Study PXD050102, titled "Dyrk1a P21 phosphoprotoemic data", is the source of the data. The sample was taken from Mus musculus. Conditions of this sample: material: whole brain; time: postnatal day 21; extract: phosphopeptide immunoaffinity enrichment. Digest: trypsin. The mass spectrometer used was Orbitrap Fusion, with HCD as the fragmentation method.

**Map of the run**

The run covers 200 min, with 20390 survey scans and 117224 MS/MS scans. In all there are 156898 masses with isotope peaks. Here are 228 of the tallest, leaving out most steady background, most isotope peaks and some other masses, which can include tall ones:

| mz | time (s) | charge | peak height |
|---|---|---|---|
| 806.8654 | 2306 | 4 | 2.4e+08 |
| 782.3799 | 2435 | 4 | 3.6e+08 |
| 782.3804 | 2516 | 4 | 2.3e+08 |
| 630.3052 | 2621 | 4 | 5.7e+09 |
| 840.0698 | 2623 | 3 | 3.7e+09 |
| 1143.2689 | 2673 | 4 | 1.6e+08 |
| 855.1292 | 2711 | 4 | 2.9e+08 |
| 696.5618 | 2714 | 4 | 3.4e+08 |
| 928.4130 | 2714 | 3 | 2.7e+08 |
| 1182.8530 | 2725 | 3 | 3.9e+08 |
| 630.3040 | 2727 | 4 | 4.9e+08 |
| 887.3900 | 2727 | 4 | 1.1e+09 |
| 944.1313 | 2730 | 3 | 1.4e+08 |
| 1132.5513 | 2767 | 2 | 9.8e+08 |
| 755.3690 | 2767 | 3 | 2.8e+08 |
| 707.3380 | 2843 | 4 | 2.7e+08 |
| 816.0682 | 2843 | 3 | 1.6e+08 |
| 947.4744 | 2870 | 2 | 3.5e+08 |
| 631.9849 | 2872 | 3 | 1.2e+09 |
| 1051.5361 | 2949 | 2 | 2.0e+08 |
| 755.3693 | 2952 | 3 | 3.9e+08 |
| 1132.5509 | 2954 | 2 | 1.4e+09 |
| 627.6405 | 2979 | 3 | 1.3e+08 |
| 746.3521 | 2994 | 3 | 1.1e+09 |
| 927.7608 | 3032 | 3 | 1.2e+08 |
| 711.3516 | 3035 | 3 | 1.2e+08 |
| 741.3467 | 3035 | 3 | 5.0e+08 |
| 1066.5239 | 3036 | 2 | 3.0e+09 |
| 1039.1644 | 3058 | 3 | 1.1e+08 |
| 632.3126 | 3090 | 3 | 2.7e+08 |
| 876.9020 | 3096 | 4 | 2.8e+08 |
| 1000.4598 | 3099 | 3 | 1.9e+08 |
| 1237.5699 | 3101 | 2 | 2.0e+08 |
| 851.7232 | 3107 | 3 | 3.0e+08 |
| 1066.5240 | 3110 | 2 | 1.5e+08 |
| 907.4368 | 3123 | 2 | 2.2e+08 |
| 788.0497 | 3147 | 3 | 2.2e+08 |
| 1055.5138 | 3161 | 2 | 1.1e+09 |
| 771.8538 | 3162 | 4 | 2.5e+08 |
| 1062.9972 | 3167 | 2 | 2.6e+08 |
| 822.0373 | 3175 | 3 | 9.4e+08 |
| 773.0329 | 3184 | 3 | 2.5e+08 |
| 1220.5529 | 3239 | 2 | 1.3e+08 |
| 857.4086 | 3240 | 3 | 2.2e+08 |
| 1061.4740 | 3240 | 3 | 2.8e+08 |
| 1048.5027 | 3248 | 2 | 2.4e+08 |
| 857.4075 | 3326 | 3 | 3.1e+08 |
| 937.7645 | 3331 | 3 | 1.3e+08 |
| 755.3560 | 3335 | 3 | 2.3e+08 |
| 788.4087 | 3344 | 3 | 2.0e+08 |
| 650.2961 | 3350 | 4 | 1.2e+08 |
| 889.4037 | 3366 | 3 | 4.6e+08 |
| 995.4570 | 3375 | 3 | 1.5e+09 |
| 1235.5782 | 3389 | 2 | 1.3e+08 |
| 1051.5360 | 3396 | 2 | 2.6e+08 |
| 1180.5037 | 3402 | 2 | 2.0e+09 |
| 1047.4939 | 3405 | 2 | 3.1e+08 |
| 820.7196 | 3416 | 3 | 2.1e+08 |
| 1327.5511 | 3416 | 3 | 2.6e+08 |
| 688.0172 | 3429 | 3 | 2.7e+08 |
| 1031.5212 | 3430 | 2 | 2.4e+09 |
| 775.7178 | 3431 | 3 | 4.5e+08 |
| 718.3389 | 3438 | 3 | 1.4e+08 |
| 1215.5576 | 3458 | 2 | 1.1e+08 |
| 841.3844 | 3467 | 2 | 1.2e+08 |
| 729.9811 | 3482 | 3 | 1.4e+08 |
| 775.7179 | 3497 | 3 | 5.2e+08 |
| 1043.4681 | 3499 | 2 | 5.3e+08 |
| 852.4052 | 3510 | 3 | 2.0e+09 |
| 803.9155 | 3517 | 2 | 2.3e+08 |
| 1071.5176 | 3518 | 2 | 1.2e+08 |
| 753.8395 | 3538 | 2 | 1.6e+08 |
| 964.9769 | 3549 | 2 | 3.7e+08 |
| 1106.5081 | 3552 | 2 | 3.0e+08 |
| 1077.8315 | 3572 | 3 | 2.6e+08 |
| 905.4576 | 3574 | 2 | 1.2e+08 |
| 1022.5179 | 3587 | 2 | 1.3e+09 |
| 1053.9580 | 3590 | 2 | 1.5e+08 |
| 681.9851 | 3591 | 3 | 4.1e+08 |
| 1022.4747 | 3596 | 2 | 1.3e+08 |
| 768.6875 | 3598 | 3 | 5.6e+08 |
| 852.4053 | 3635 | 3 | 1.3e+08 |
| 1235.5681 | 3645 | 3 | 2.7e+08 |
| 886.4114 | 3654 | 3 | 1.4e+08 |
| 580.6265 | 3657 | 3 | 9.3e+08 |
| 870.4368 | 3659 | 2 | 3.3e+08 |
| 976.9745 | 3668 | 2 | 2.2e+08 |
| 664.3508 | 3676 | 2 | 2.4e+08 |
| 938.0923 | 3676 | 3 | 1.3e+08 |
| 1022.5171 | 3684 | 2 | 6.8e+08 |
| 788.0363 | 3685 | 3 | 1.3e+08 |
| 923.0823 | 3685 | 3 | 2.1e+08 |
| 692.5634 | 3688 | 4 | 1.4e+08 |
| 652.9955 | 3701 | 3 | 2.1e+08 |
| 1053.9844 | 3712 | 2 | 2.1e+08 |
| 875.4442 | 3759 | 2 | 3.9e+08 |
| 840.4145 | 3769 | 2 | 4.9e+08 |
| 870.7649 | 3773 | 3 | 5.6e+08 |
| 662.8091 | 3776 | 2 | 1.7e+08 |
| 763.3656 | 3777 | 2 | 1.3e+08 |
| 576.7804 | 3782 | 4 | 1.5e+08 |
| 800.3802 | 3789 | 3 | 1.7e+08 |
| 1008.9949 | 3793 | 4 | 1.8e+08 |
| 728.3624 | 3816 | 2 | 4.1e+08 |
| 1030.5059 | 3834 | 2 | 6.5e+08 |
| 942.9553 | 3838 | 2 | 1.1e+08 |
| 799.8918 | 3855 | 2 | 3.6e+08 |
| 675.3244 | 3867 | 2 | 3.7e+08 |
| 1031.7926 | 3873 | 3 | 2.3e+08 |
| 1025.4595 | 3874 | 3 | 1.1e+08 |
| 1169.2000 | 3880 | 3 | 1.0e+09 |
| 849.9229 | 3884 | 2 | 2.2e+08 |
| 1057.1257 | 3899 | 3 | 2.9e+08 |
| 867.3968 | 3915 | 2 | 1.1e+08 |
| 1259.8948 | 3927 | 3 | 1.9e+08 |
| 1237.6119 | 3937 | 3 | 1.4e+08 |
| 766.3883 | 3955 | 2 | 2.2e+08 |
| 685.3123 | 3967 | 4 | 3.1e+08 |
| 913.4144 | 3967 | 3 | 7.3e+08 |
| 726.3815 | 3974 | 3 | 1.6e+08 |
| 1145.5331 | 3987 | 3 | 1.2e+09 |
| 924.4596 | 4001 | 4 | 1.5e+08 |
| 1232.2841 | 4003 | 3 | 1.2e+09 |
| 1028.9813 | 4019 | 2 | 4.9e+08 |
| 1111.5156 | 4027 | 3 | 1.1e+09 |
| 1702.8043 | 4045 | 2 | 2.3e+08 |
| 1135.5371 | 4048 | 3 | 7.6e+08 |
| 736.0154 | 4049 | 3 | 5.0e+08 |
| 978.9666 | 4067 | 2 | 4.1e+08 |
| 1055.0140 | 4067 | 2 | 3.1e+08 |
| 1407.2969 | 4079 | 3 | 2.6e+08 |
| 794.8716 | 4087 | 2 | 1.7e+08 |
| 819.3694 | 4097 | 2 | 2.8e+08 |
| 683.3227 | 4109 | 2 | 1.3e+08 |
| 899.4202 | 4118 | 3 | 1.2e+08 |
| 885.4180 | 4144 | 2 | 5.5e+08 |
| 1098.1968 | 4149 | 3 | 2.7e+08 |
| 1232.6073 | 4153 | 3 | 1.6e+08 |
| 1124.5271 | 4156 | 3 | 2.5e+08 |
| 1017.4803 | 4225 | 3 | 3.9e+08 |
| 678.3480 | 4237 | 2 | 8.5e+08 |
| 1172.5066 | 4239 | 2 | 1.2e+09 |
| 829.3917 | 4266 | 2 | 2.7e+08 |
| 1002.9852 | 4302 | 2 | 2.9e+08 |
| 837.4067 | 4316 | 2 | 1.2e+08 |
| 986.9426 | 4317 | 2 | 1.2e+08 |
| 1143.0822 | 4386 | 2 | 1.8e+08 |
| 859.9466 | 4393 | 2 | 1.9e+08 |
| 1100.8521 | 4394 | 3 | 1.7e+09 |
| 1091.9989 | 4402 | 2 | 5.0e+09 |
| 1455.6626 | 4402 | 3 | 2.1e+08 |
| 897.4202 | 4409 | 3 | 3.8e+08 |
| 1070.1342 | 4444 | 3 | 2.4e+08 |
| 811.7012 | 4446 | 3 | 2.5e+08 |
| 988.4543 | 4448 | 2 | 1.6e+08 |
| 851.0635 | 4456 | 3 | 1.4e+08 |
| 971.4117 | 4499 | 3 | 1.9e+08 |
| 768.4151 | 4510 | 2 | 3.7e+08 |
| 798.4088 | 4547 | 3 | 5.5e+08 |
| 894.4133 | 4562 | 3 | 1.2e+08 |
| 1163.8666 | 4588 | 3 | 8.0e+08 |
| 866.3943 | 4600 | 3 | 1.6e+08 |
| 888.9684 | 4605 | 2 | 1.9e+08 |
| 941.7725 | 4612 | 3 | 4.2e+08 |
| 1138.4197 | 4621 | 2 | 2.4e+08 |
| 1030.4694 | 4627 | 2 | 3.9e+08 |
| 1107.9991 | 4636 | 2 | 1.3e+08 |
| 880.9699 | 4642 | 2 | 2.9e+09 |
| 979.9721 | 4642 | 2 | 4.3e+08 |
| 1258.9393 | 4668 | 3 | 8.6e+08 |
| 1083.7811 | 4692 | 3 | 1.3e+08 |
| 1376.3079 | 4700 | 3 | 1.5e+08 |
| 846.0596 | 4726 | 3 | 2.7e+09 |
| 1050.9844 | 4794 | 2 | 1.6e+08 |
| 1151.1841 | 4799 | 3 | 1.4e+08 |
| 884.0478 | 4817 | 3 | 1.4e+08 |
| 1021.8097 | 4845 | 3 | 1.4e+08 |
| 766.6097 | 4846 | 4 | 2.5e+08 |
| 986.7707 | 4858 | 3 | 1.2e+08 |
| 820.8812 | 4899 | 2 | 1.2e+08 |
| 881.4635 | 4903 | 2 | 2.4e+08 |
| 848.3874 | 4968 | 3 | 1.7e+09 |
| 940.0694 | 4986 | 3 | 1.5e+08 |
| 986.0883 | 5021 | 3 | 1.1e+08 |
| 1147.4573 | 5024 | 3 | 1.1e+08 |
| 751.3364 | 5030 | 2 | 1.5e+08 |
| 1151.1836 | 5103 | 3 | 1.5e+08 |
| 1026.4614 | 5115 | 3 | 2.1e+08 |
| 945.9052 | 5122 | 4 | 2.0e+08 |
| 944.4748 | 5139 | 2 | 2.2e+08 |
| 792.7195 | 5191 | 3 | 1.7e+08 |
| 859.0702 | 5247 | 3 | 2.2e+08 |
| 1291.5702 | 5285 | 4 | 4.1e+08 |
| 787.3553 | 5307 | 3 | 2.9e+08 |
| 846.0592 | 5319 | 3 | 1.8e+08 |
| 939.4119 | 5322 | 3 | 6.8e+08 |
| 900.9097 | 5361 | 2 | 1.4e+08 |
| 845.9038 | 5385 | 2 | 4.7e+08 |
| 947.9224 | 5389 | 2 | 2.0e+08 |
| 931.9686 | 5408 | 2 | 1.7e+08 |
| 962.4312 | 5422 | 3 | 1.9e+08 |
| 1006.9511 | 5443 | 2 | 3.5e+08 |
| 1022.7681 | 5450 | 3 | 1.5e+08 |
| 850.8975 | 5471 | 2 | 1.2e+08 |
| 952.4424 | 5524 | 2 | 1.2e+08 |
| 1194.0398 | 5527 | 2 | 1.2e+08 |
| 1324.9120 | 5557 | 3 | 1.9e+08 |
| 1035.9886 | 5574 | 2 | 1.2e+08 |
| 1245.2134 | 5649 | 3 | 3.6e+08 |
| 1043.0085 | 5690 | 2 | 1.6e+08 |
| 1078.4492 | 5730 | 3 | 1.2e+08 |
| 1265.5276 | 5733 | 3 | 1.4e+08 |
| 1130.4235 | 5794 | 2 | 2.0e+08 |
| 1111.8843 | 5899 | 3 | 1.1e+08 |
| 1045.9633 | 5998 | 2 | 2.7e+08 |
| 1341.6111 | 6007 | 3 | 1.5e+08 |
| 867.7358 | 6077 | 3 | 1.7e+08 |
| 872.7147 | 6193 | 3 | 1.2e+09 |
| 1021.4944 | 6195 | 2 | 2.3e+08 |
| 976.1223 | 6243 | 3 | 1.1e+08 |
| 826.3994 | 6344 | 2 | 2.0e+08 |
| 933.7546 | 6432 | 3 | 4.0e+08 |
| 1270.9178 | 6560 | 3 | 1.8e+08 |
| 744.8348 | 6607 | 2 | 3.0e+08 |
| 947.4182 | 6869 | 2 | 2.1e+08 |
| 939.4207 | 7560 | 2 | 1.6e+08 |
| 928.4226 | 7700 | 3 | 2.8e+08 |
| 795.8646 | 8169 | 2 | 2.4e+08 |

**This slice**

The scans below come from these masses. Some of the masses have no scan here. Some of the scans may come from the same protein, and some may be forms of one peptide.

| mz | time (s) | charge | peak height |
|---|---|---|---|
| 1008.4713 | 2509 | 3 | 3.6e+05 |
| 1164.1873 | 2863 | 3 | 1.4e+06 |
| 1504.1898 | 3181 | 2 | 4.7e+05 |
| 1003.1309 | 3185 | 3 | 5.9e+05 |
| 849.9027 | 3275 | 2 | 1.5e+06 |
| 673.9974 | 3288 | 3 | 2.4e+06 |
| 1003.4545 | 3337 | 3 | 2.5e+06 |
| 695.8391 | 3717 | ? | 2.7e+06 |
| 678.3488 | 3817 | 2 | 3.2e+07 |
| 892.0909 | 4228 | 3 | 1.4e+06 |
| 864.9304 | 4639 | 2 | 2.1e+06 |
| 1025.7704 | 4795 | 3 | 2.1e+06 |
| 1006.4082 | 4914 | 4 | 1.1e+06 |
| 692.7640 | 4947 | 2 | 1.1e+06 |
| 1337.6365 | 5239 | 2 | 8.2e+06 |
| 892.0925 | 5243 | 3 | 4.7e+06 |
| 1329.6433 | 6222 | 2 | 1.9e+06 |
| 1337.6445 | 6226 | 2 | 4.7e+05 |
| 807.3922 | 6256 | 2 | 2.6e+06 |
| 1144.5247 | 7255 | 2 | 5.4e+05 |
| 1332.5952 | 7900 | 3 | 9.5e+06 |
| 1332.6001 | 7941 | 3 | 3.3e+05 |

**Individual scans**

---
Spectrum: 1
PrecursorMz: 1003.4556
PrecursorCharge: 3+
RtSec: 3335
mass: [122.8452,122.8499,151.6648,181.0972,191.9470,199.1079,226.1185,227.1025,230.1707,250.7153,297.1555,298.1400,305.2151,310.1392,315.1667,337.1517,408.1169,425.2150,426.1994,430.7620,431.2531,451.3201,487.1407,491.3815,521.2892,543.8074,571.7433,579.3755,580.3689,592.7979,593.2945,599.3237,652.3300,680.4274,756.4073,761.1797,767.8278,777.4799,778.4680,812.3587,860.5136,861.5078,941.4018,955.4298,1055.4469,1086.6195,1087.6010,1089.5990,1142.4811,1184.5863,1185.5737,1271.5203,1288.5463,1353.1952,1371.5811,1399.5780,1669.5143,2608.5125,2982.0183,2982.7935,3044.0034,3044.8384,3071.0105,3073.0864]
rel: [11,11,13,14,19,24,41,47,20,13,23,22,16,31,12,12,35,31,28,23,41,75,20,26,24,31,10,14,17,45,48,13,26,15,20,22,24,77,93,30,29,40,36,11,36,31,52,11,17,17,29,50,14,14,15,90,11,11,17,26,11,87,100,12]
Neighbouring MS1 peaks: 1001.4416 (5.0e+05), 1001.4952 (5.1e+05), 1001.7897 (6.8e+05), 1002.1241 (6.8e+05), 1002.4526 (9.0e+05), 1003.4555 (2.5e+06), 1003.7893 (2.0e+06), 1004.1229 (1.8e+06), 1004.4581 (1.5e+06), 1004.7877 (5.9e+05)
What it could be:
1. [TMTpro]-SEMC[Carbamidomethyl]ENSEQPQAQ[Deamidated]PET[Phospho]PTQK[TMTpro]: 50%
2. [TMTpro]-SEMC[Carbamidomethyl]ENSEQPQ[Deamidated]AQPET[Phospho]PTQK[TMTpro]: 25%
3. [TMTpro]-SEMC[Carbamidomethyl]ENSEQPQAQPET[Phospho]PTQK[TMTpro] picked at isotope +1: 10%
Either deamidation, or the instrument picked a heavier isotope.
From: Reticulon-3 (Rtn3, Q9ES97)
Assigned peaks under the best match:
int(PQA)	297.1555
int(AQ[Deamidated]P)	298.1400
whole tag	305.2151
int(PET[Phospho])	408.1169
int(QPQA)	425.2150
int(PQAQ[Deamidated])	426.1994
y5-H3PO4++	430.7620
y1	451.3201
b2	521.2892
y7-H3PO4++	543.8074
y2	579.3755
y7++	592.7979
y7++ 13C	593.2945
b3	652.3300
y3	680.4274
y11-H3PO4++	756.4073
y4	777.4799
b4	812.3587
y5-H3PO4	860.5136
b5	941.4018
b6	1055.4469
y7-H3PO4	1086.6195
b7	1142.4811
y7	1184.5863
b8	1271.5203
a9	1371.5811
b9	1399.5780

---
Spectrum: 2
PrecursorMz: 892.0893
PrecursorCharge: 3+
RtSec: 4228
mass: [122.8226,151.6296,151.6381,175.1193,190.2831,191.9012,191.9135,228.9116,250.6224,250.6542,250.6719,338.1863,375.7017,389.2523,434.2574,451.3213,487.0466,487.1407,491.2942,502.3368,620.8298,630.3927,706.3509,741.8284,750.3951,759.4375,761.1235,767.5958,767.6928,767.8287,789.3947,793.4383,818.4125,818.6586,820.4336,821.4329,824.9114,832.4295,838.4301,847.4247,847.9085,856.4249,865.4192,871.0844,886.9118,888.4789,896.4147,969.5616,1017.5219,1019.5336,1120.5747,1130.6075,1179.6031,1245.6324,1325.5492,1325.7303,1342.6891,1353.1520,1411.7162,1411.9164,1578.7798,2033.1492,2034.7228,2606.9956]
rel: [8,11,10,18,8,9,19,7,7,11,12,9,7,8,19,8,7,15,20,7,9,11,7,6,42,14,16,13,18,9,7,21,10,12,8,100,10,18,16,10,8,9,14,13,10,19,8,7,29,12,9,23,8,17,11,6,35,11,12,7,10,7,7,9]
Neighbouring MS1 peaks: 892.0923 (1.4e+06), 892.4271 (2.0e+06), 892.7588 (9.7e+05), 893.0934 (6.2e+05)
What it could be:
1. [TMTpro]-ETTGGAPTM[Oxidation]S[Phospho]PDLEQEQLTIR: 85%
From: Reticulon-3 (Rtn3, Q9ES97)
Assigned peaks:
y1	175.1193
y3	389.2523
b1	434.2574
y4	502.3368
y5	630.3927
b5	750.3951
y6	759.4375
a6	793.4383
b6	821.4329
b8	1019.5336

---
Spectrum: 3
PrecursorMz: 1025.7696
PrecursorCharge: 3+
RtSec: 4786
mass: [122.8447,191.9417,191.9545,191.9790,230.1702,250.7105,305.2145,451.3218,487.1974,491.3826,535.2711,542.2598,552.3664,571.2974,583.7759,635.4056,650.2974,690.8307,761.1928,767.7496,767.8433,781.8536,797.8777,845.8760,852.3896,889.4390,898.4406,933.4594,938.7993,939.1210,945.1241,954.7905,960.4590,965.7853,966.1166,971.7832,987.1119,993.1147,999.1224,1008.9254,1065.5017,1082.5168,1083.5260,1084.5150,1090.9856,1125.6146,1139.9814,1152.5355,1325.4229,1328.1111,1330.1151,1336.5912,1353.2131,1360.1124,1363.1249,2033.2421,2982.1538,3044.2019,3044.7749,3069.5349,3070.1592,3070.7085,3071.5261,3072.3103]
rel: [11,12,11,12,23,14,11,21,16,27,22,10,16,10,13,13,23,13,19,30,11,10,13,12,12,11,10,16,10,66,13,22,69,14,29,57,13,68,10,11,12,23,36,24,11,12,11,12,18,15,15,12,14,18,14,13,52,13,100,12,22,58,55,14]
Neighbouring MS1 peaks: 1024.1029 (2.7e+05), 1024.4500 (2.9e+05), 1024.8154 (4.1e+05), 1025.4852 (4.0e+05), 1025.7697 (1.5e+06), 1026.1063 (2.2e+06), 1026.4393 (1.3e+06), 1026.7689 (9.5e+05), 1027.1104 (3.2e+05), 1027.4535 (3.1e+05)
What it could be:
1. [TMTpro]-DDDTTSVNS[Phospho]DRS[Phospho]EEVFDM[Oxidation]TK[TMTpro]: 55%
2. [TMTpro]-DDDTTS[Phospho]VNSDRS[Phospho]EEVFDM[Oxidation]TK[TMTpro]: 25%
Localization is not certain.
From: Myelin transcription factor 1-like protein (Myt1l, P97500), if the peptide is right
Assigned peaks under the best match:
whole tag	305.2145
y1	451.3218
b2	535.2711
y2	552.3664
y3-CH4SO	635.4056
b3	650.2974
b5	852.3896
prec-H3PO4+++	993.1147
b15-H3PO4++	1008.9254
y7-CH4SO	1125.6146
b17-H3PO4++	1139.9814
b8	1152.5355
b10-H3PO4	1336.5912

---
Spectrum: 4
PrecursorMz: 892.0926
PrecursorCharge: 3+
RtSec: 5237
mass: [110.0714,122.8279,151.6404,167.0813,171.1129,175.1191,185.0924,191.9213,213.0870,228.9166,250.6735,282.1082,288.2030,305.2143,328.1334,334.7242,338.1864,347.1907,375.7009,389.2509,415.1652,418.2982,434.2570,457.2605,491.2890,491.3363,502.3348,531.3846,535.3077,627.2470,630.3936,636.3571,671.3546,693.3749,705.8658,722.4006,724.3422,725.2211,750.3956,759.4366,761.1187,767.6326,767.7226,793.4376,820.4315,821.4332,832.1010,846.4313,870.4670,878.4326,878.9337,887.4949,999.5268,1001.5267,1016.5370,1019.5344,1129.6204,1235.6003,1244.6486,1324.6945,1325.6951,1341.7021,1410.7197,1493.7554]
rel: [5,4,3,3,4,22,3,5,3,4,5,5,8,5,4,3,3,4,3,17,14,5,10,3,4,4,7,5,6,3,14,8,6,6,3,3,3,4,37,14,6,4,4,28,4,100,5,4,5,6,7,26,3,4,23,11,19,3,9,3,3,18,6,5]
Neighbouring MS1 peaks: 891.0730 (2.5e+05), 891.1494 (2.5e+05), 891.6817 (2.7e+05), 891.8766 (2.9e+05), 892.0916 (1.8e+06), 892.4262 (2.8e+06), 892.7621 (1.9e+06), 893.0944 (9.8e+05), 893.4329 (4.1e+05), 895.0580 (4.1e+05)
The same precursor as scan 2, but 17 min later. The peaks in common include scan 2's b5, b6, b8, y1, y3, y4, y5 and y6.
What it could be:
1. [TMTpro]-ETTGGAPTM[Oxidation]S[Phospho]PDLEQEQLTIR: 99%
From: Reticulon-3 (Rtn3, Q9ES97)
Assigned peaks:
y1	175.1191
int(PD-CO)	185.0924
int(PD)	213.0870
y2	288.2030
whole tag	305.2143
y3	389.2509
b1	434.2570
y4	502.3348
b2	535.3077
y5	630.3936
b3	636.3571
y11++	671.3546
b4	693.3749
y12-H3PO4++	705.8658
a5	722.4006
int(PTM[Oxidation]S[Phospho]PD)	725.2211
b5	750.3956
y6	759.4366
a6	793.4376
b6	821.4332
y7-NH3	870.4670
y15-H3PO4++	878.4326
y15-H3PO4++ 13C	878.9337
y7	887.4949
b8-H2O	1001.5267
y8	1016.5370
b8	1019.5344
y9	1129.6204
b10-H3PO4	1235.6003
y10	1244.6486
y11	1341.7021
y12-H3PO4	1410.7197

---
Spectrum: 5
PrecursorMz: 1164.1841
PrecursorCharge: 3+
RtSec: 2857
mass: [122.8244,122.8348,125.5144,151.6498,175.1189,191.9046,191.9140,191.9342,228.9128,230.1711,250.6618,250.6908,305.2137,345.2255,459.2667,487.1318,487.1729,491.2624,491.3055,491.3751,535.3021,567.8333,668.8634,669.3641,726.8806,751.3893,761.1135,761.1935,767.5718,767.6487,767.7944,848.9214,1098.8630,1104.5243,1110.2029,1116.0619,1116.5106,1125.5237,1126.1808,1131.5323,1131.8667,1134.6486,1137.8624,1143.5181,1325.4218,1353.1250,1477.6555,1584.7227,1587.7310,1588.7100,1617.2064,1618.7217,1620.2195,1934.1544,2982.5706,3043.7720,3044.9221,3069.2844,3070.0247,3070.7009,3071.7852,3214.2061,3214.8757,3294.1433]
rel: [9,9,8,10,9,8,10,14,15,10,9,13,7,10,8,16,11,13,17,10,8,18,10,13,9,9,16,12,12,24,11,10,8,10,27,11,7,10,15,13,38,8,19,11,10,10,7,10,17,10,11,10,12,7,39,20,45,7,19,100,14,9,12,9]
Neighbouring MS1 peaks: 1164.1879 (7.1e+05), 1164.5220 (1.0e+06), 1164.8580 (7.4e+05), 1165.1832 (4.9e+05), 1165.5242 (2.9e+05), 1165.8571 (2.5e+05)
What it could be:
1. [TMTpro]-TESEM[Oxidation]NS[Phospho]NTSNSLEDDSDK[TMTpro]NENLGR: 40%
2. [TMTpro]-TESEM[Oxidation]NSNTS[Phospho]NSLEDDSDK[TMTpro]NENLGR: 20%
3. [TMTpro]-TESEM[Oxidation]NSNTSNS[Phospho]LEDDSDK[TMTpro]NENLGR: 15%
4. [TMTpro]-TESEM[Oxidation]NSNT[Phospho]SNSLEDDSDK[TMTpro]NENLGR: 10%
Localization is not certain.
From: Myelin transcription factor 1-like protein (Myt1l, P97500), if the peptide is right
Assigned peaks under the best match:
y1	175.1189
whole tag	305.2137
y3	345.2255
y4	459.2667
b2	535.3021
y7++	567.8333
y9++	668.8634
y9++ 13C	669.3641
b4	751.3893
prec-H3PO4+++	1131.5323
prec-H3PO4+++ 13C	1131.8667
y7	1134.6486

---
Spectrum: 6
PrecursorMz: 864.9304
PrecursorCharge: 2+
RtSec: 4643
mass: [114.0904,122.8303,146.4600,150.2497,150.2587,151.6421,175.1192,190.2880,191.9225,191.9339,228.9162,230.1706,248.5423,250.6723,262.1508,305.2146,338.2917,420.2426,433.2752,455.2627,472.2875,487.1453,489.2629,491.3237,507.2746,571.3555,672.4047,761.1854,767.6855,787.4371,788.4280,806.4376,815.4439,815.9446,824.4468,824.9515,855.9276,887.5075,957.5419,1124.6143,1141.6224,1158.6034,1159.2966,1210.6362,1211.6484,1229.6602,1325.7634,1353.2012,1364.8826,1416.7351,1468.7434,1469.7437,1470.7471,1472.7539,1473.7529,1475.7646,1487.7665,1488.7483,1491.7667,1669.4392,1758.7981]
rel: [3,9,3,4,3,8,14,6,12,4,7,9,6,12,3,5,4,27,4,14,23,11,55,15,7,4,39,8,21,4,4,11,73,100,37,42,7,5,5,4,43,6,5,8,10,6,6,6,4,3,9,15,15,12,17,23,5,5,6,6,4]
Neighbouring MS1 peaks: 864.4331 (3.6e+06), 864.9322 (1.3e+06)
What it could be:
1. [TMTpro]-DS[Phospho]PSAVDTVPLSR picked at isotope +1: 98%
From: GDP-D-glucose phosphorylase 1 (Gdpgp1, Q3TLS3)
Assigned peaks:
y1	175.1192
y2	262.1508
whole tag	305.2146
b1	420.2426
y4-NH3	455.2627
y4	472.2875
b2-H3PO4	489.2629
y5	571.3555
y6	672.4047
y7	787.4371
prec-H3PO4++	815.4439
prec-H3PO4++ 13C	815.9446
prec-NH3++	855.9276
y9	957.5419
y11	1141.6224
b9-H3PO4	1158.6034
y12-H3PO4	1210.6362
y12-H3PO4 13C	1211.6484

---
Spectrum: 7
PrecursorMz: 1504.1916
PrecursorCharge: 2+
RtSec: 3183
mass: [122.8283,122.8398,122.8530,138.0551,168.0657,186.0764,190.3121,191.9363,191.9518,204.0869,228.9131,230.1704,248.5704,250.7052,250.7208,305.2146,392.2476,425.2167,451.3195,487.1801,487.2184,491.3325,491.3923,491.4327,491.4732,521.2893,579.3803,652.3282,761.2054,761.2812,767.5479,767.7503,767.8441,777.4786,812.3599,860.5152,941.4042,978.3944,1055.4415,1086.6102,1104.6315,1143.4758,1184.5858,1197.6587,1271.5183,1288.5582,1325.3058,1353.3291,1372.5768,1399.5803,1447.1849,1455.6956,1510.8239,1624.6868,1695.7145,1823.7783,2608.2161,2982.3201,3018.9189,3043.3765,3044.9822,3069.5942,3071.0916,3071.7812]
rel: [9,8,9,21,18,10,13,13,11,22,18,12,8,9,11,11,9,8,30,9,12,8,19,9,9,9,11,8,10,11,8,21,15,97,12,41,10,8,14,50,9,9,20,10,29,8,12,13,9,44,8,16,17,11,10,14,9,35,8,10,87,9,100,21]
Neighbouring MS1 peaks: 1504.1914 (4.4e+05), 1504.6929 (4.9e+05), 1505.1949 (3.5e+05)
What it could be:
1. [TMTpro]-SEMC[Carbamidomethyl]ENSEQPQAQPET[Phospho]PTQK[TMTpro]: 99%
From: Reticulon-3 (Rtn3, Q9ES97)
Assigned peaks:
whole tag	305.2146
b1	392.2476
int(QPQA)	425.2167
y1	451.3195
b2	521.2893
y2	579.3803
b3	652.3282
y4	777.4786
b4	812.3599
y5-H3PO4	860.5152
b5	941.4042
b6	1055.4415
y7-H3PO4	1086.6102
y7	1184.5858
b8	1271.5183
b9	1399.5803
y11-H3PO4	1510.8239
b11	1624.6868
b12	1695.7145
b13	1823.7783

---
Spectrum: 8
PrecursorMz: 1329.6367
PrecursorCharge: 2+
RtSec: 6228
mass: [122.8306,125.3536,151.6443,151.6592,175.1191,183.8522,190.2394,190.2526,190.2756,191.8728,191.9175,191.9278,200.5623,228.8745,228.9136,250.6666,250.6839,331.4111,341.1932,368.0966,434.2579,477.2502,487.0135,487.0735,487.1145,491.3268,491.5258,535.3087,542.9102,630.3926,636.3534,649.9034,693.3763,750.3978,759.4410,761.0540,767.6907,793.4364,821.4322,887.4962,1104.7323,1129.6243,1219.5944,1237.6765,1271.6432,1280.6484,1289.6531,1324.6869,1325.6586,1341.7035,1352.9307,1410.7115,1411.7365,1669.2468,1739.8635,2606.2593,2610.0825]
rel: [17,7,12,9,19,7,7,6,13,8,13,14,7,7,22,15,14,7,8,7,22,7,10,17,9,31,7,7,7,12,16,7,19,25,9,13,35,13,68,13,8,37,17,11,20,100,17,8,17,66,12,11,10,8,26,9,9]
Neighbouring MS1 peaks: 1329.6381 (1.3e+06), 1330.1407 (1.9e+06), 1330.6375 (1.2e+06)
Against scan 2, this peptide measures about 15.99 Da lighter. Shared peaks include that scan's b1, b5, b6, y1, y5 and y6.
What it could be:
1. [TMTpro]-ETTGGAPTMS[Phospho]PDLEQEQLTIR: 95%
From: Reticulon-3 (Rtn3, Q9ES97)
Assigned peaks:
y1	175.1191
b1	434.2579
b2	535.3087
y5	630.3926
b3	636.3534
b4	693.3763
b5	750.3978
y6	759.4410
a6	793.4364
b6	821.4322
y7	887.4962
y9	1129.6243
b10-H3PO4	1219.5944
prec-H3PO4++	1280.6484
y11-NH3	1324.6869
y11	1341.7035
y15-H3PO4	1739.8635

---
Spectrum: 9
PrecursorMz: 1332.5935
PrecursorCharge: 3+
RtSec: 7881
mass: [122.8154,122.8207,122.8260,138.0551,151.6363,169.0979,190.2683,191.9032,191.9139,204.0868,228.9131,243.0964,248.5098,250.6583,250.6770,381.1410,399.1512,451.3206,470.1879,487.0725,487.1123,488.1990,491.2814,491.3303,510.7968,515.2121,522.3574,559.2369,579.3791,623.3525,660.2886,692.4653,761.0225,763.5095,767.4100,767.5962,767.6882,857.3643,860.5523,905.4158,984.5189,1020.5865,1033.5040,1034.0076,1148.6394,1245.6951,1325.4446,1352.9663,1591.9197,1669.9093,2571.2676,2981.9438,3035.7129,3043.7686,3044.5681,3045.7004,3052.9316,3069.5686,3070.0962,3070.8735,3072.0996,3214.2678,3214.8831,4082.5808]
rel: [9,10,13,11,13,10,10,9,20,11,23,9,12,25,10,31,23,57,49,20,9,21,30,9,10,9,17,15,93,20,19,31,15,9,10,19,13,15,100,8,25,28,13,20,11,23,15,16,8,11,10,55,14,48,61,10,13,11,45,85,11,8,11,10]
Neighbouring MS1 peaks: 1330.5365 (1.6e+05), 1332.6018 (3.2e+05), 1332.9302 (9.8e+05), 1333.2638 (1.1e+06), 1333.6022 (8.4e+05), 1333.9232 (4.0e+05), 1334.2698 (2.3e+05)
What it could be:
1. [Acetyl]-AESSAATQS[Phospho]PSVSSSSSGAEPSALGGGGGS[Phospho]PGAC[Carbamidomethyl]PALGAK[TMTpro]: 75%
2. [Acetyl]-AESSAATQS[Phospho]PSVSSSSSGAEPS[Phospho]ALGGGGGSPGAC[Carbamidomethyl]PALGAK[TMTpro]: 5%
Localization is not certain.
From: Reticulon-3 (Rtn3, Q9ES97), if the peptide is right
Assigned peaks under the best match:
int(PA)	169.0979
b2	243.0964
b4-H2O	399.1512
y1	451.3206
b5-H2O	470.1879
b5	488.1990
y7++	510.7968
y2	522.3574
b6	559.2369
y3	579.3791
y10++	623.3525
b7	660.2886
y4	692.4653
y5	763.5095
b9-H3PO4	857.3643
y6	860.5523
y20-H3PO4++	984.5189
y7	1020.5865
y20++	1033.5040
y20++ 13C	1034.0076
y9	1148.6394
y10	1245.6951

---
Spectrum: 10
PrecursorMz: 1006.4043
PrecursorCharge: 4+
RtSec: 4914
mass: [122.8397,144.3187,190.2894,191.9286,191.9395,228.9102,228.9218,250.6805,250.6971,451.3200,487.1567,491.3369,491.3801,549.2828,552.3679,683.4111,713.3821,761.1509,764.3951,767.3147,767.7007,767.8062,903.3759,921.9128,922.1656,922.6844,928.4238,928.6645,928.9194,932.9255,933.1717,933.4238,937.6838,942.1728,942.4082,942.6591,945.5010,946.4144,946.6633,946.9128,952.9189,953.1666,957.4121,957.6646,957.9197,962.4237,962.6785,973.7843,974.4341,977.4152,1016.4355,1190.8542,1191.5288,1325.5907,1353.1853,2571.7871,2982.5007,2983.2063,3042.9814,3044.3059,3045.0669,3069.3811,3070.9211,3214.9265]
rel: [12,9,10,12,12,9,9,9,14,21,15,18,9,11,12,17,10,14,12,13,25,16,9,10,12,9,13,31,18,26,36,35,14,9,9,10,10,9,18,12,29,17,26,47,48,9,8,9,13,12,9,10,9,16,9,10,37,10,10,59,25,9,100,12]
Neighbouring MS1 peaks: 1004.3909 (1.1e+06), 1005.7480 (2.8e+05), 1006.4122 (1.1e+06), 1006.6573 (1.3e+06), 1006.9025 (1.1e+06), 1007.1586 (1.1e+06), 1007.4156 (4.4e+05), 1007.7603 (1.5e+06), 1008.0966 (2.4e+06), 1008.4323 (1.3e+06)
What it could be:
1. [TMTpro]-EDGC[Carbamidomethyl]HERDDDTTS[Phospho]VNS[Phospho]DRS[Phospho]EEVFDMTK[TMTpro]: 35%
2. [TMTpro]-EDGC[Carbamidomethyl]HERDDDTT[Phospho]SVNS[Phospho]DRS[Phospho]EEVFDMTK[TMTpro]: 20%
3. [TMTpro]-EDGC[Carbamidomethyl]HERDDDT[Phospho]TSVNS[Phospho]DRS[Phospho]EEVFDMTK[TMTpro]: 15%
Localization is not certain.
From: Myelin transcription factor 1-like protein (Myt1l, P97500), if the peptide is right
Assigned peaks under the best match:
y1	451.3200
b2	549.2828
y2	552.3679
y3	683.4111
y10-H3PO4++	764.3951
b10++	767.3147
y5	945.5010
y13-H3PO4++	962.4237

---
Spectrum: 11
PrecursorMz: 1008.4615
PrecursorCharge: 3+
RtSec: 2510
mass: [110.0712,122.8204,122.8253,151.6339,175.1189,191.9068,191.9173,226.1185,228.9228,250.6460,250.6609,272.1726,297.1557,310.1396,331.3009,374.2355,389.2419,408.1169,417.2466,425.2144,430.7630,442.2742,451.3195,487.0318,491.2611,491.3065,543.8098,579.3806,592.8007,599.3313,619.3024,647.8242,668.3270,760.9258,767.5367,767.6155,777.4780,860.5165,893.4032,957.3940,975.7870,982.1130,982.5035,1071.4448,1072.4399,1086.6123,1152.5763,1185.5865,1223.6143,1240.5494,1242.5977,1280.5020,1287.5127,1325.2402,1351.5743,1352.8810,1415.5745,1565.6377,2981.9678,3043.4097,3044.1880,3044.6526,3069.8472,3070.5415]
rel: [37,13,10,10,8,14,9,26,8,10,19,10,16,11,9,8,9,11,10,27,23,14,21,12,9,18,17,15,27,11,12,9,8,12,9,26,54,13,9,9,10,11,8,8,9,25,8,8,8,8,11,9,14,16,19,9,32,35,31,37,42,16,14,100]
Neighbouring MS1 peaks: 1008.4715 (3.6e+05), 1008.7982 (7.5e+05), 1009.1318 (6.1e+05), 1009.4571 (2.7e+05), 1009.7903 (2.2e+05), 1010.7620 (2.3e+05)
Against scan 7, the neutral mass is about 15.99 Da heavier. Shared peaks include that scan's y1, y2 and y4. Shifted by that mass: that scan's b3 to 668.3270, b5 to 957.3940, b6 to 1071.4448, b8 to 1287.5127, b9 to 1415.5745.
What it could be:
1. [TMTpro]-SEM[Oxidation]C[Carbamidomethyl]ENSEQPQAQPET[Phospho]PTQK[TMTpro]: 99%
From: Reticulon-3 (Rtn3, Q9ES97)
Assigned peaks:
int(PQA)	297.1557
y4++	389.2419
int(PET[Phospho])	408.1169
int(QPQA)	425.2144
y5-H3PO4++	430.7630
y1	451.3195
y7-H3PO4++	543.8098
y2	579.3806
y7++	592.8007
y8-H2O++	647.8242
b3	668.3270
y4	777.4780
y5-H3PO4	860.5165
b5-CH4SO	893.4032
b5	957.3940
prec-H3PO4+++	975.7870
b6	1071.4448
b6 13C	1072.4399
y7-H3PO4	1086.6123
b8	1287.5127
b9-CH4SO	1351.5743
b9	1415.5745

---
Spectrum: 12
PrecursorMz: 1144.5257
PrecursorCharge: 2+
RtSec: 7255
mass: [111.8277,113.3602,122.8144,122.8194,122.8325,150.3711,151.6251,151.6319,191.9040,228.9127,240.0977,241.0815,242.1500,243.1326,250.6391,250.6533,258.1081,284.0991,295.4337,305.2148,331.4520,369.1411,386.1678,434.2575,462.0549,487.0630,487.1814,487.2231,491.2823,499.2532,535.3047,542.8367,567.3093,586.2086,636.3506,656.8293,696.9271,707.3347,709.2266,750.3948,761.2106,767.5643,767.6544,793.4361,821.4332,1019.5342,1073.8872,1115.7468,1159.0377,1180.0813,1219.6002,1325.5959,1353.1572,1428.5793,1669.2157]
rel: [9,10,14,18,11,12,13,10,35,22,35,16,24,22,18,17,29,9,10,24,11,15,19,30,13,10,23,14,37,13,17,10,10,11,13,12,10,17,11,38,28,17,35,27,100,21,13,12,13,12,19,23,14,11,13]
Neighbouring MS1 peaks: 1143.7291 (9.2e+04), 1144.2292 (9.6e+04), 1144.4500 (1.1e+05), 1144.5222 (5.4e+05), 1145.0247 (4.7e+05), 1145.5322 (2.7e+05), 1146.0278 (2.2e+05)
Compared with scan 8, this peptide measures about 370.22 Da lighter. Shared peaks include scan 8's b1, b2, b3, b5 and b6.
What it could be:
1. [TMTpro]-ETTGGAPTMS[Phospho]PDLEQEQL: 90%
From: Reticulon-3 (Rtn3, Q9ES97)
Assigned peaks:
y2-H2O	242.1500
y2-NH3	243.1326
whole tag	305.2148
int(QEQ)	386.1678
b1	434.2575
y4-H2O	499.2532
b2	535.3047
b3	636.3506
int(PTMS[Phospho]PD)	709.2266
b5	750.3948
a6	793.4361
b6	821.4332
b8	1019.5342
b10-H3PO4	1219.6002

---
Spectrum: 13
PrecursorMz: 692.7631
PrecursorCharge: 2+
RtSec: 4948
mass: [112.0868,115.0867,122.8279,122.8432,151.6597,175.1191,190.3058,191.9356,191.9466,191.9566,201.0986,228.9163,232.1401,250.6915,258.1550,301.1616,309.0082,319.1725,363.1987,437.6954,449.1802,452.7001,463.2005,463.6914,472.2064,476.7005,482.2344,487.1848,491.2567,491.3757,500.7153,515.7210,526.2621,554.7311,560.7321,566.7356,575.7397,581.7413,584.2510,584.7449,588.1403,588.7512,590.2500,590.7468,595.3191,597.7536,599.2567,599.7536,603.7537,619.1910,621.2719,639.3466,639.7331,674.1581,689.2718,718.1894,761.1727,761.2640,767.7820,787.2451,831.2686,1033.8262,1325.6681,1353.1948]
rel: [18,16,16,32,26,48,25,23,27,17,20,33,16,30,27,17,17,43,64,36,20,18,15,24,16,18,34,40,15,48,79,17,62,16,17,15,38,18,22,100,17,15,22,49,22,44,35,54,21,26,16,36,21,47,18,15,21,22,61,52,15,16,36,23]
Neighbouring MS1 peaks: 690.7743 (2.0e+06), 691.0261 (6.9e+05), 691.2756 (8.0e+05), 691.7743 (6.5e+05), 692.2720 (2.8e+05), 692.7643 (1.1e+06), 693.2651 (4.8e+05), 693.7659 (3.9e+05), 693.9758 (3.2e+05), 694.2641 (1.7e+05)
What it could be: unassigned

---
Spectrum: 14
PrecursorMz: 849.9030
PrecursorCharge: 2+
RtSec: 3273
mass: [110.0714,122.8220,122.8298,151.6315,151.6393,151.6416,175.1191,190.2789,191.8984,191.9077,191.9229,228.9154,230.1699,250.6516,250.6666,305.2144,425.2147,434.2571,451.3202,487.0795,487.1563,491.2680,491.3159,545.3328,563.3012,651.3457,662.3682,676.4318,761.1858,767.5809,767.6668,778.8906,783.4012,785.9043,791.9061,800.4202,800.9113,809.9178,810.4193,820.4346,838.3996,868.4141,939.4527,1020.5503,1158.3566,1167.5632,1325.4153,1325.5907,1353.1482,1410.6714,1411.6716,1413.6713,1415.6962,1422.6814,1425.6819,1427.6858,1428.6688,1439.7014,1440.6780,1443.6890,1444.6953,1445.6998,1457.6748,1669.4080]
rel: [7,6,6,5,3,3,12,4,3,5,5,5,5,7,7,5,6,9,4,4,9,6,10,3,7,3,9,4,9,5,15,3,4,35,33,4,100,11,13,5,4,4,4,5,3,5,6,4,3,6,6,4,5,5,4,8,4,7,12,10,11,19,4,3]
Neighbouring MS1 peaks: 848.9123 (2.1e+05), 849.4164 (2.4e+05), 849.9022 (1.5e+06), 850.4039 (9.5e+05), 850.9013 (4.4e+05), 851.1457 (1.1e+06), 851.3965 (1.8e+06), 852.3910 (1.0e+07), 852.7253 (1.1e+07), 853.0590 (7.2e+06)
What it could be:
1. [TMTpro]-EEVASTVSS[Phospho]SYR: 65%
2. [TMTpro]-EEVASTVS[Phospho]SSYR: 25%
Localization is not certain.
From: Microtubule-associated protein 6 (Map6, Q7TSJ2)
Assigned peaks under the best match:
y1	175.1191
whole tag	305.2144
y3	425.2147
b1	434.2571
b2	563.3012
b3	662.3682
prec-H3PO4++	800.9113
b5	820.4346
y8-H3PO4	868.4141
y9-H3PO4	939.4527
b7	1020.5503
y11-H3PO4	1167.5632

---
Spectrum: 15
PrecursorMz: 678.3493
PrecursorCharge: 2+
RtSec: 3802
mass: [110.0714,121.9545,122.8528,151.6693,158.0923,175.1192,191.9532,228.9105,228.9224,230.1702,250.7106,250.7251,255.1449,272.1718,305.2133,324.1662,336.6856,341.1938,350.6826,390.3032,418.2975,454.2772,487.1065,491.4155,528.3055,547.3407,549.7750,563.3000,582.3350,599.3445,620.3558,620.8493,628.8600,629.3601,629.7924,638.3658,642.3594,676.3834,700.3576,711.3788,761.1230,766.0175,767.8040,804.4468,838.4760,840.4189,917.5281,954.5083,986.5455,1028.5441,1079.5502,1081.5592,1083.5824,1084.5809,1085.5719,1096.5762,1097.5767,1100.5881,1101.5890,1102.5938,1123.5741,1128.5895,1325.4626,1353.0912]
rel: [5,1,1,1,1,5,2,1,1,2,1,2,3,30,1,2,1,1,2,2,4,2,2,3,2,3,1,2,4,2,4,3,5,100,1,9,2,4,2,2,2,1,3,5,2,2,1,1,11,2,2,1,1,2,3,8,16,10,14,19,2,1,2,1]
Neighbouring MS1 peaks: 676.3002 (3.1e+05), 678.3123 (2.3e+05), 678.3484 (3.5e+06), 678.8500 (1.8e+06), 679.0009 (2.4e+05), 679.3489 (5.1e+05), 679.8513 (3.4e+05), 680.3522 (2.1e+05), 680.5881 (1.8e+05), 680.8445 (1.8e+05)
What it could be:
1. [TMTpro]-LEEQLS[Phospho]PR: 95%
From: Myelin transcription factor 1-like protein (Myt1l, P97500)
Assigned peaks:
y1-NH3	158.0923
y1	175.1192
y2-NH3	255.1449
y2	272.1718
whole tag	305.2133
y3-H3PO4	341.1938
a1	390.3032
b1	418.2975
y4-H3PO4	454.2772
b2	547.3407
y5-H3PO4	582.3350
prec-H3PO4++	629.3601
b3	676.3834
y6-H3PO4	711.3788
b4	804.4468
y7-H3PO4	840.4189
b5	917.5281
b6-H3PO4	986.5455

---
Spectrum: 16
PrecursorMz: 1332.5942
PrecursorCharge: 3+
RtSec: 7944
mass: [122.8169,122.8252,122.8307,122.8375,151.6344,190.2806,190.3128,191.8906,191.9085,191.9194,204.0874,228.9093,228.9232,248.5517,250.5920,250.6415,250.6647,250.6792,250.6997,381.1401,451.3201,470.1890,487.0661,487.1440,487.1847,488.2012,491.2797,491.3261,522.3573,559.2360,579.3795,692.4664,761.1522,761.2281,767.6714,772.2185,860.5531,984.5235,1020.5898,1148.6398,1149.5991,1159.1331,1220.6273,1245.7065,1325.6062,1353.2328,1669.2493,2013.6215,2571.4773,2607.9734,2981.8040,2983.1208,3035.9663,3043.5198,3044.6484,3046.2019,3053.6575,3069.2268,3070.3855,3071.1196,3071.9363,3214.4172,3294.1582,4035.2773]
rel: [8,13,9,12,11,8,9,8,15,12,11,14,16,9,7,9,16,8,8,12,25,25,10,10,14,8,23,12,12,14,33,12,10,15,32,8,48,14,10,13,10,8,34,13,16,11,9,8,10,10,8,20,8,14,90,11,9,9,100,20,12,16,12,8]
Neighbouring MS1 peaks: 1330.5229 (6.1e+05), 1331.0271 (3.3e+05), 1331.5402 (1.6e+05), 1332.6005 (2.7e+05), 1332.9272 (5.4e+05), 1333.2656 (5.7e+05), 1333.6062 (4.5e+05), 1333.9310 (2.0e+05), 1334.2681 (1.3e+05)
What it could be:
1. [Acetyl]-AESSAATQS[Phospho]PSVSSSSSGAEPSALGGGGGS[Phospho]PGAC[Carbamidomethyl]PALGAK[TMTpro]: 50%
2. [Acetyl]-AESSAATQS[Phospho]PSVSSSSSGAEPS[Phospho]ALGGGGGSPGAC[Carbamidomethyl]PALGAK[TMTpro]: 10%
Localization is not certain.
From: Reticulon-3 (Rtn3, Q9ES97), if the peptide is right
Assigned peaks under the best match:
y1	451.3201
b5-H2O	470.1890
b5	488.2012
y2	522.3573
b6	559.2360
y3	579.3795
y4	692.4664
y6	860.5531
y20-H3PO4++	984.5235
y7	1020.5898
y9	1148.6398
y10	1245.7065

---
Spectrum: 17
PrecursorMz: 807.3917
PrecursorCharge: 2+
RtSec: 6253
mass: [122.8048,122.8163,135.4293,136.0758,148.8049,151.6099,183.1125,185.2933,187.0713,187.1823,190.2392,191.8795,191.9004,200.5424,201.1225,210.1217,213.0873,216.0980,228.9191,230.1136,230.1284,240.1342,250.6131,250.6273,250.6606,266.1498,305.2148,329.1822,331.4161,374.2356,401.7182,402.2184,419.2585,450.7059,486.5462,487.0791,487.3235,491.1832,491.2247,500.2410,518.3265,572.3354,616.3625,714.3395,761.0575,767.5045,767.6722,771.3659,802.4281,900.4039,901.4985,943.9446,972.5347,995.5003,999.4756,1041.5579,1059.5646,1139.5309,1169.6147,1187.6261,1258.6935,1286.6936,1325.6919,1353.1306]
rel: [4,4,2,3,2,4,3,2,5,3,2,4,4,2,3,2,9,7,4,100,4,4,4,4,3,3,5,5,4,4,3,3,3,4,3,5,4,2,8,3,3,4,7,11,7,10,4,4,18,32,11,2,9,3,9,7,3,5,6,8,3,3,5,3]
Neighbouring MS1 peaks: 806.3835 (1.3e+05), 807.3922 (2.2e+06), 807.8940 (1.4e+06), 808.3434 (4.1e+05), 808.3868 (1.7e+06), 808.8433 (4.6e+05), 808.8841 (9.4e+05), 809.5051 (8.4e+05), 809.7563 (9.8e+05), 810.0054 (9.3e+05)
What it could be:
1. [TMTpro]-S[Phospho]LEGEVASQVPN: 99%
From: Reticulon-3 (Rtn3, Q9ES97)
Assigned peaks:
int(EG)	187.0713
y2-NH3	213.0873
int(SQ)	216.0980
y2	230.1136
whole tag	305.2148
y3	329.1822
b2-H3PO4	487.3235
b3-H3PO4	616.3625
b3	714.3395
b4	771.3659
b5-H3PO4	802.4281
b5	900.4039
b6-H3PO4	901.4985
b7-H3PO4	972.5347
b6	999.4756
b8-H3PO4	1059.5646
b8-H2O	1139.5309
b9-H3PO4	1187.6261
b10-H3PO4	1286.6936

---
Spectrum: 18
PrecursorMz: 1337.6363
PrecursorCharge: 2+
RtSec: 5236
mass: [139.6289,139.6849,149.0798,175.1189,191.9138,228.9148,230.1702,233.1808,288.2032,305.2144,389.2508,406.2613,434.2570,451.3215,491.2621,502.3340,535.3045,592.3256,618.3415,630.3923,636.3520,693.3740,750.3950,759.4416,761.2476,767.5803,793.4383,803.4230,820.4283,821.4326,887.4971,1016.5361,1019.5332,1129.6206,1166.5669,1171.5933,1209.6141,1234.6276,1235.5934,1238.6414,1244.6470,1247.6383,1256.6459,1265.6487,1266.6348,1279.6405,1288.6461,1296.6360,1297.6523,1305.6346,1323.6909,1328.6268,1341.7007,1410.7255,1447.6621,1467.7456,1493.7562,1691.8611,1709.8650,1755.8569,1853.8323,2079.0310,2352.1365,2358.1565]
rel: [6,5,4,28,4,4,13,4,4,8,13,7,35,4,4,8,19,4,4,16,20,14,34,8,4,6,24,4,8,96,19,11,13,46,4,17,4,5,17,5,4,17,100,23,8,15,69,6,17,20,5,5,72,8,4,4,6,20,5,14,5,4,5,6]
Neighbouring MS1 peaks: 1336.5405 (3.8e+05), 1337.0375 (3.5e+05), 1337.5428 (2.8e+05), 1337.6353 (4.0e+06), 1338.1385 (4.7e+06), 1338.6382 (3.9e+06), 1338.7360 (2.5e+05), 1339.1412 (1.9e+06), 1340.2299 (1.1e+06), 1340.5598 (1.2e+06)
The same neutral mass as scan 4, at another charge and at about the same time. The peaks in common include scan 4's y4, y5, y6, y7, y8, y9, y10 and y11.
What it could be:
1. [TMTpro]-ETTGGAPTM[Oxidation]S[Phospho]PDLEQEQLTIR: 99%
From: Reticulon-3 (Rtn3, Q9ES97)
Assigned peaks:
y1	175.1189
y2	288.2032
whole tag	305.2144
y3	389.2508
a1	406.2613
b1	434.2570
y4	502.3340
b2	535.3045
b3-H2O	618.3415
y5	630.3923
b3	636.3520
b4	693.3740
b5	750.3950
y6	759.4416
a6	793.4383
b6-H2O	803.4230
b6	821.4326
y7	887.4971
y8	1016.5361
b8	1019.5332
y9	1129.6206
b9	1166.5669
b10-H3PO4	1235.5934
y10	1244.6470
prec-H3PO4++	1288.6461
prec-CH4SO++	1305.6346
y11-H2O	1323.6909
prec-H2O++	1328.6268
y11	1341.7007
y12-H3PO4	1410.7255
b12-H3PO4	1447.6621
y15-H3PO4	1755.8569
y15	1853.8323

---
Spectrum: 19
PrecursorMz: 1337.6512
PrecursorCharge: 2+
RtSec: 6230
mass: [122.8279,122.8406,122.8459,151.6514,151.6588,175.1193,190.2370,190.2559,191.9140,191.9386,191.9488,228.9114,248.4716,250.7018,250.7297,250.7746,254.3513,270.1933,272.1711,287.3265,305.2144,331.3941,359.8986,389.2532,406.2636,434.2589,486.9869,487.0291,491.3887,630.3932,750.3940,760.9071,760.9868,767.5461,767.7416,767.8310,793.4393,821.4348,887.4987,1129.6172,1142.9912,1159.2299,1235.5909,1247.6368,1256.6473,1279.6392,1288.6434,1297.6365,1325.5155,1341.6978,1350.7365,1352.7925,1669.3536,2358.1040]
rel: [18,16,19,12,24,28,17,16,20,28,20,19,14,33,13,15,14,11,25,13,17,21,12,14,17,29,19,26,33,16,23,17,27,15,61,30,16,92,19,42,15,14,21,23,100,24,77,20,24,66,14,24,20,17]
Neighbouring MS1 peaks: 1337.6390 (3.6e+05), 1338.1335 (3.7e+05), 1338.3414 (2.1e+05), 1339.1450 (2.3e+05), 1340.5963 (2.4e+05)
Same precursor as scan 18, but 17 min later. The peaks in common include that scan's b5, b6, y1, y3, y5, y7, y9 and y11.
What it could be:
1. [TMTpro]-ETTGGAPTM[Oxidation]S[Phospho]PDLEQEQLTIR: 85%
2. [TMTpro]-ETTGGAPT[Phospho]M[Oxidation]SPDLEQEQLTIR: 5%
Localization is not certain.
From: Reticulon-3 (Rtn3, Q9ES97)
Assigned peaks under the best match:
y1	175.1193
y2-H2O	270.1933
whole tag	305.2144
y3	389.2532
a1	406.2636
b1	434.2589
y5	630.3932
b5	750.3940
a6	793.4393
b6	821.4348
y7	887.4987
y9	1129.6172
b10-H3PO4	1235.5909
prec-H3PO4++	1288.6434
y11	1341.6978

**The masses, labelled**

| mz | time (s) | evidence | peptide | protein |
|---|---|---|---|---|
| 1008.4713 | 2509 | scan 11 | [TMTpro]-SEM[Oxidation]C[Carbamidomethyl]ENSEQPQAQPET[Phospho]PTQK[TMTpro] | Rtn3 |
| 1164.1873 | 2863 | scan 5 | [TMTpro]-TESEM[Oxidation]NS[Phospho]NTSNSLEDDSDK[TMTpro]NENLGR (only a guess) | Myt1l, if the peptide is right |
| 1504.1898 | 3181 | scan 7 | [TMTpro]-SEMC[Carbamidomethyl]ENSEQPQAQPET[Phospho]PTQK[TMTpro] | Rtn3 |
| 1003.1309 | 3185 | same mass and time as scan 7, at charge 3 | [TMTpro]-SEMC[Carbamidomethyl]ENSEQPQAQPET[Phospho]PTQK[TMTpro] | Rtn3 |
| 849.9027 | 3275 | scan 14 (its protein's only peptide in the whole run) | [TMTpro]-EEVASTVSS[Phospho]SYR (site uncertain) | Map6 (rests on one peptide) |
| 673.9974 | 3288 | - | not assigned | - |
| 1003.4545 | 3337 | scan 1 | [TMTpro]-SEMC[Carbamidomethyl]ENSEQPQAQ[Deamidated]PET[Phospho]PTQK[TMTpro] (uncertain) | Rtn3 |
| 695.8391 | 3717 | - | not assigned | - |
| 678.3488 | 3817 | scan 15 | [TMTpro]-LEEQLS[Phospho]PR | Myt1l |
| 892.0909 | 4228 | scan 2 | [TMTpro]-ETTGGAPTM[Oxidation]S[Phospho]PDLEQEQLTIR | Rtn3 |
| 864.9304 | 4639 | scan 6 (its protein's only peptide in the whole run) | [TMTpro]-DS[Phospho]PSAVDTVPLSR picked at isotope +1 | Gdpgp1 (rests on one peptide) |
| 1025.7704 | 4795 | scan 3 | [TMTpro]-DDDTTSVNS[Phospho]DRS[Phospho]EEVFDM[Oxidation]TK[TMTpro] (uncertain) | Myt1l, if the peptide is right |
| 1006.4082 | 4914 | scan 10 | [TMTpro]-EDGC[Carbamidomethyl]HERDDDTTS[Phospho]VNS[Phospho]DRS[Phospho]EEVFDMTK[TMTpro] (only a guess) | Myt1l, if the peptide is right |
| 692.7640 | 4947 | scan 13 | not assigned | - |
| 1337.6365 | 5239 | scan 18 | [TMTpro]-ETTGGAPTM[Oxidation]S[Phospho]PDLEQEQLTIR | Rtn3 |
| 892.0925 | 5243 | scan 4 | [TMTpro]-ETTGGAPTM[Oxidation]S[Phospho]PDLEQEQLTIR | Rtn3 |
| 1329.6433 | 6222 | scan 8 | [TMTpro]-ETTGGAPTMS[Phospho]PDLEQEQLTIR | Rtn3 |
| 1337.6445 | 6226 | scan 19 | [TMTpro]-ETTGGAPTM[Oxidation]S[Phospho]PDLEQEQLTIR (site uncertain) | Rtn3 |
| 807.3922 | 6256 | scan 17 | [TMTpro]-S[Phospho]LEGEVASQVPN | Rtn3 |
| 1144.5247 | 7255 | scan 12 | [TMTpro]-ETTGGAPTMS[Phospho]PDLEQEQL | Rtn3 |
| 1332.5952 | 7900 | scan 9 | [Acetyl]-AESSAATQS[Phospho]PSVSSSSSGAEPSALGGGGGS[Phospho]PGAC[Carbamidomethyl]PALGAK[TMTpro] (uncertain) | Rtn3, if the peptide is right |
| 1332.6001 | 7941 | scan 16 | [Acetyl]-AESSAATQS[Phospho]PSVSSSSSGAEPSALGGGGGS[Phospho]PGAC[Carbamidomethyl]PALGAK[TMTpro] (uncertain) | Rtn3, if the peptide is right |

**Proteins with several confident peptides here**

- Scans 1, 2, 4, 7, 8, 11, 12, 17, 18 and 19: 4 peptides of Reticulon-3 (Rtn3, Q9ES97). These scans cover residues 509-540 and 664-684 of its 964 residues. Scans 9 and 16 may belong here too.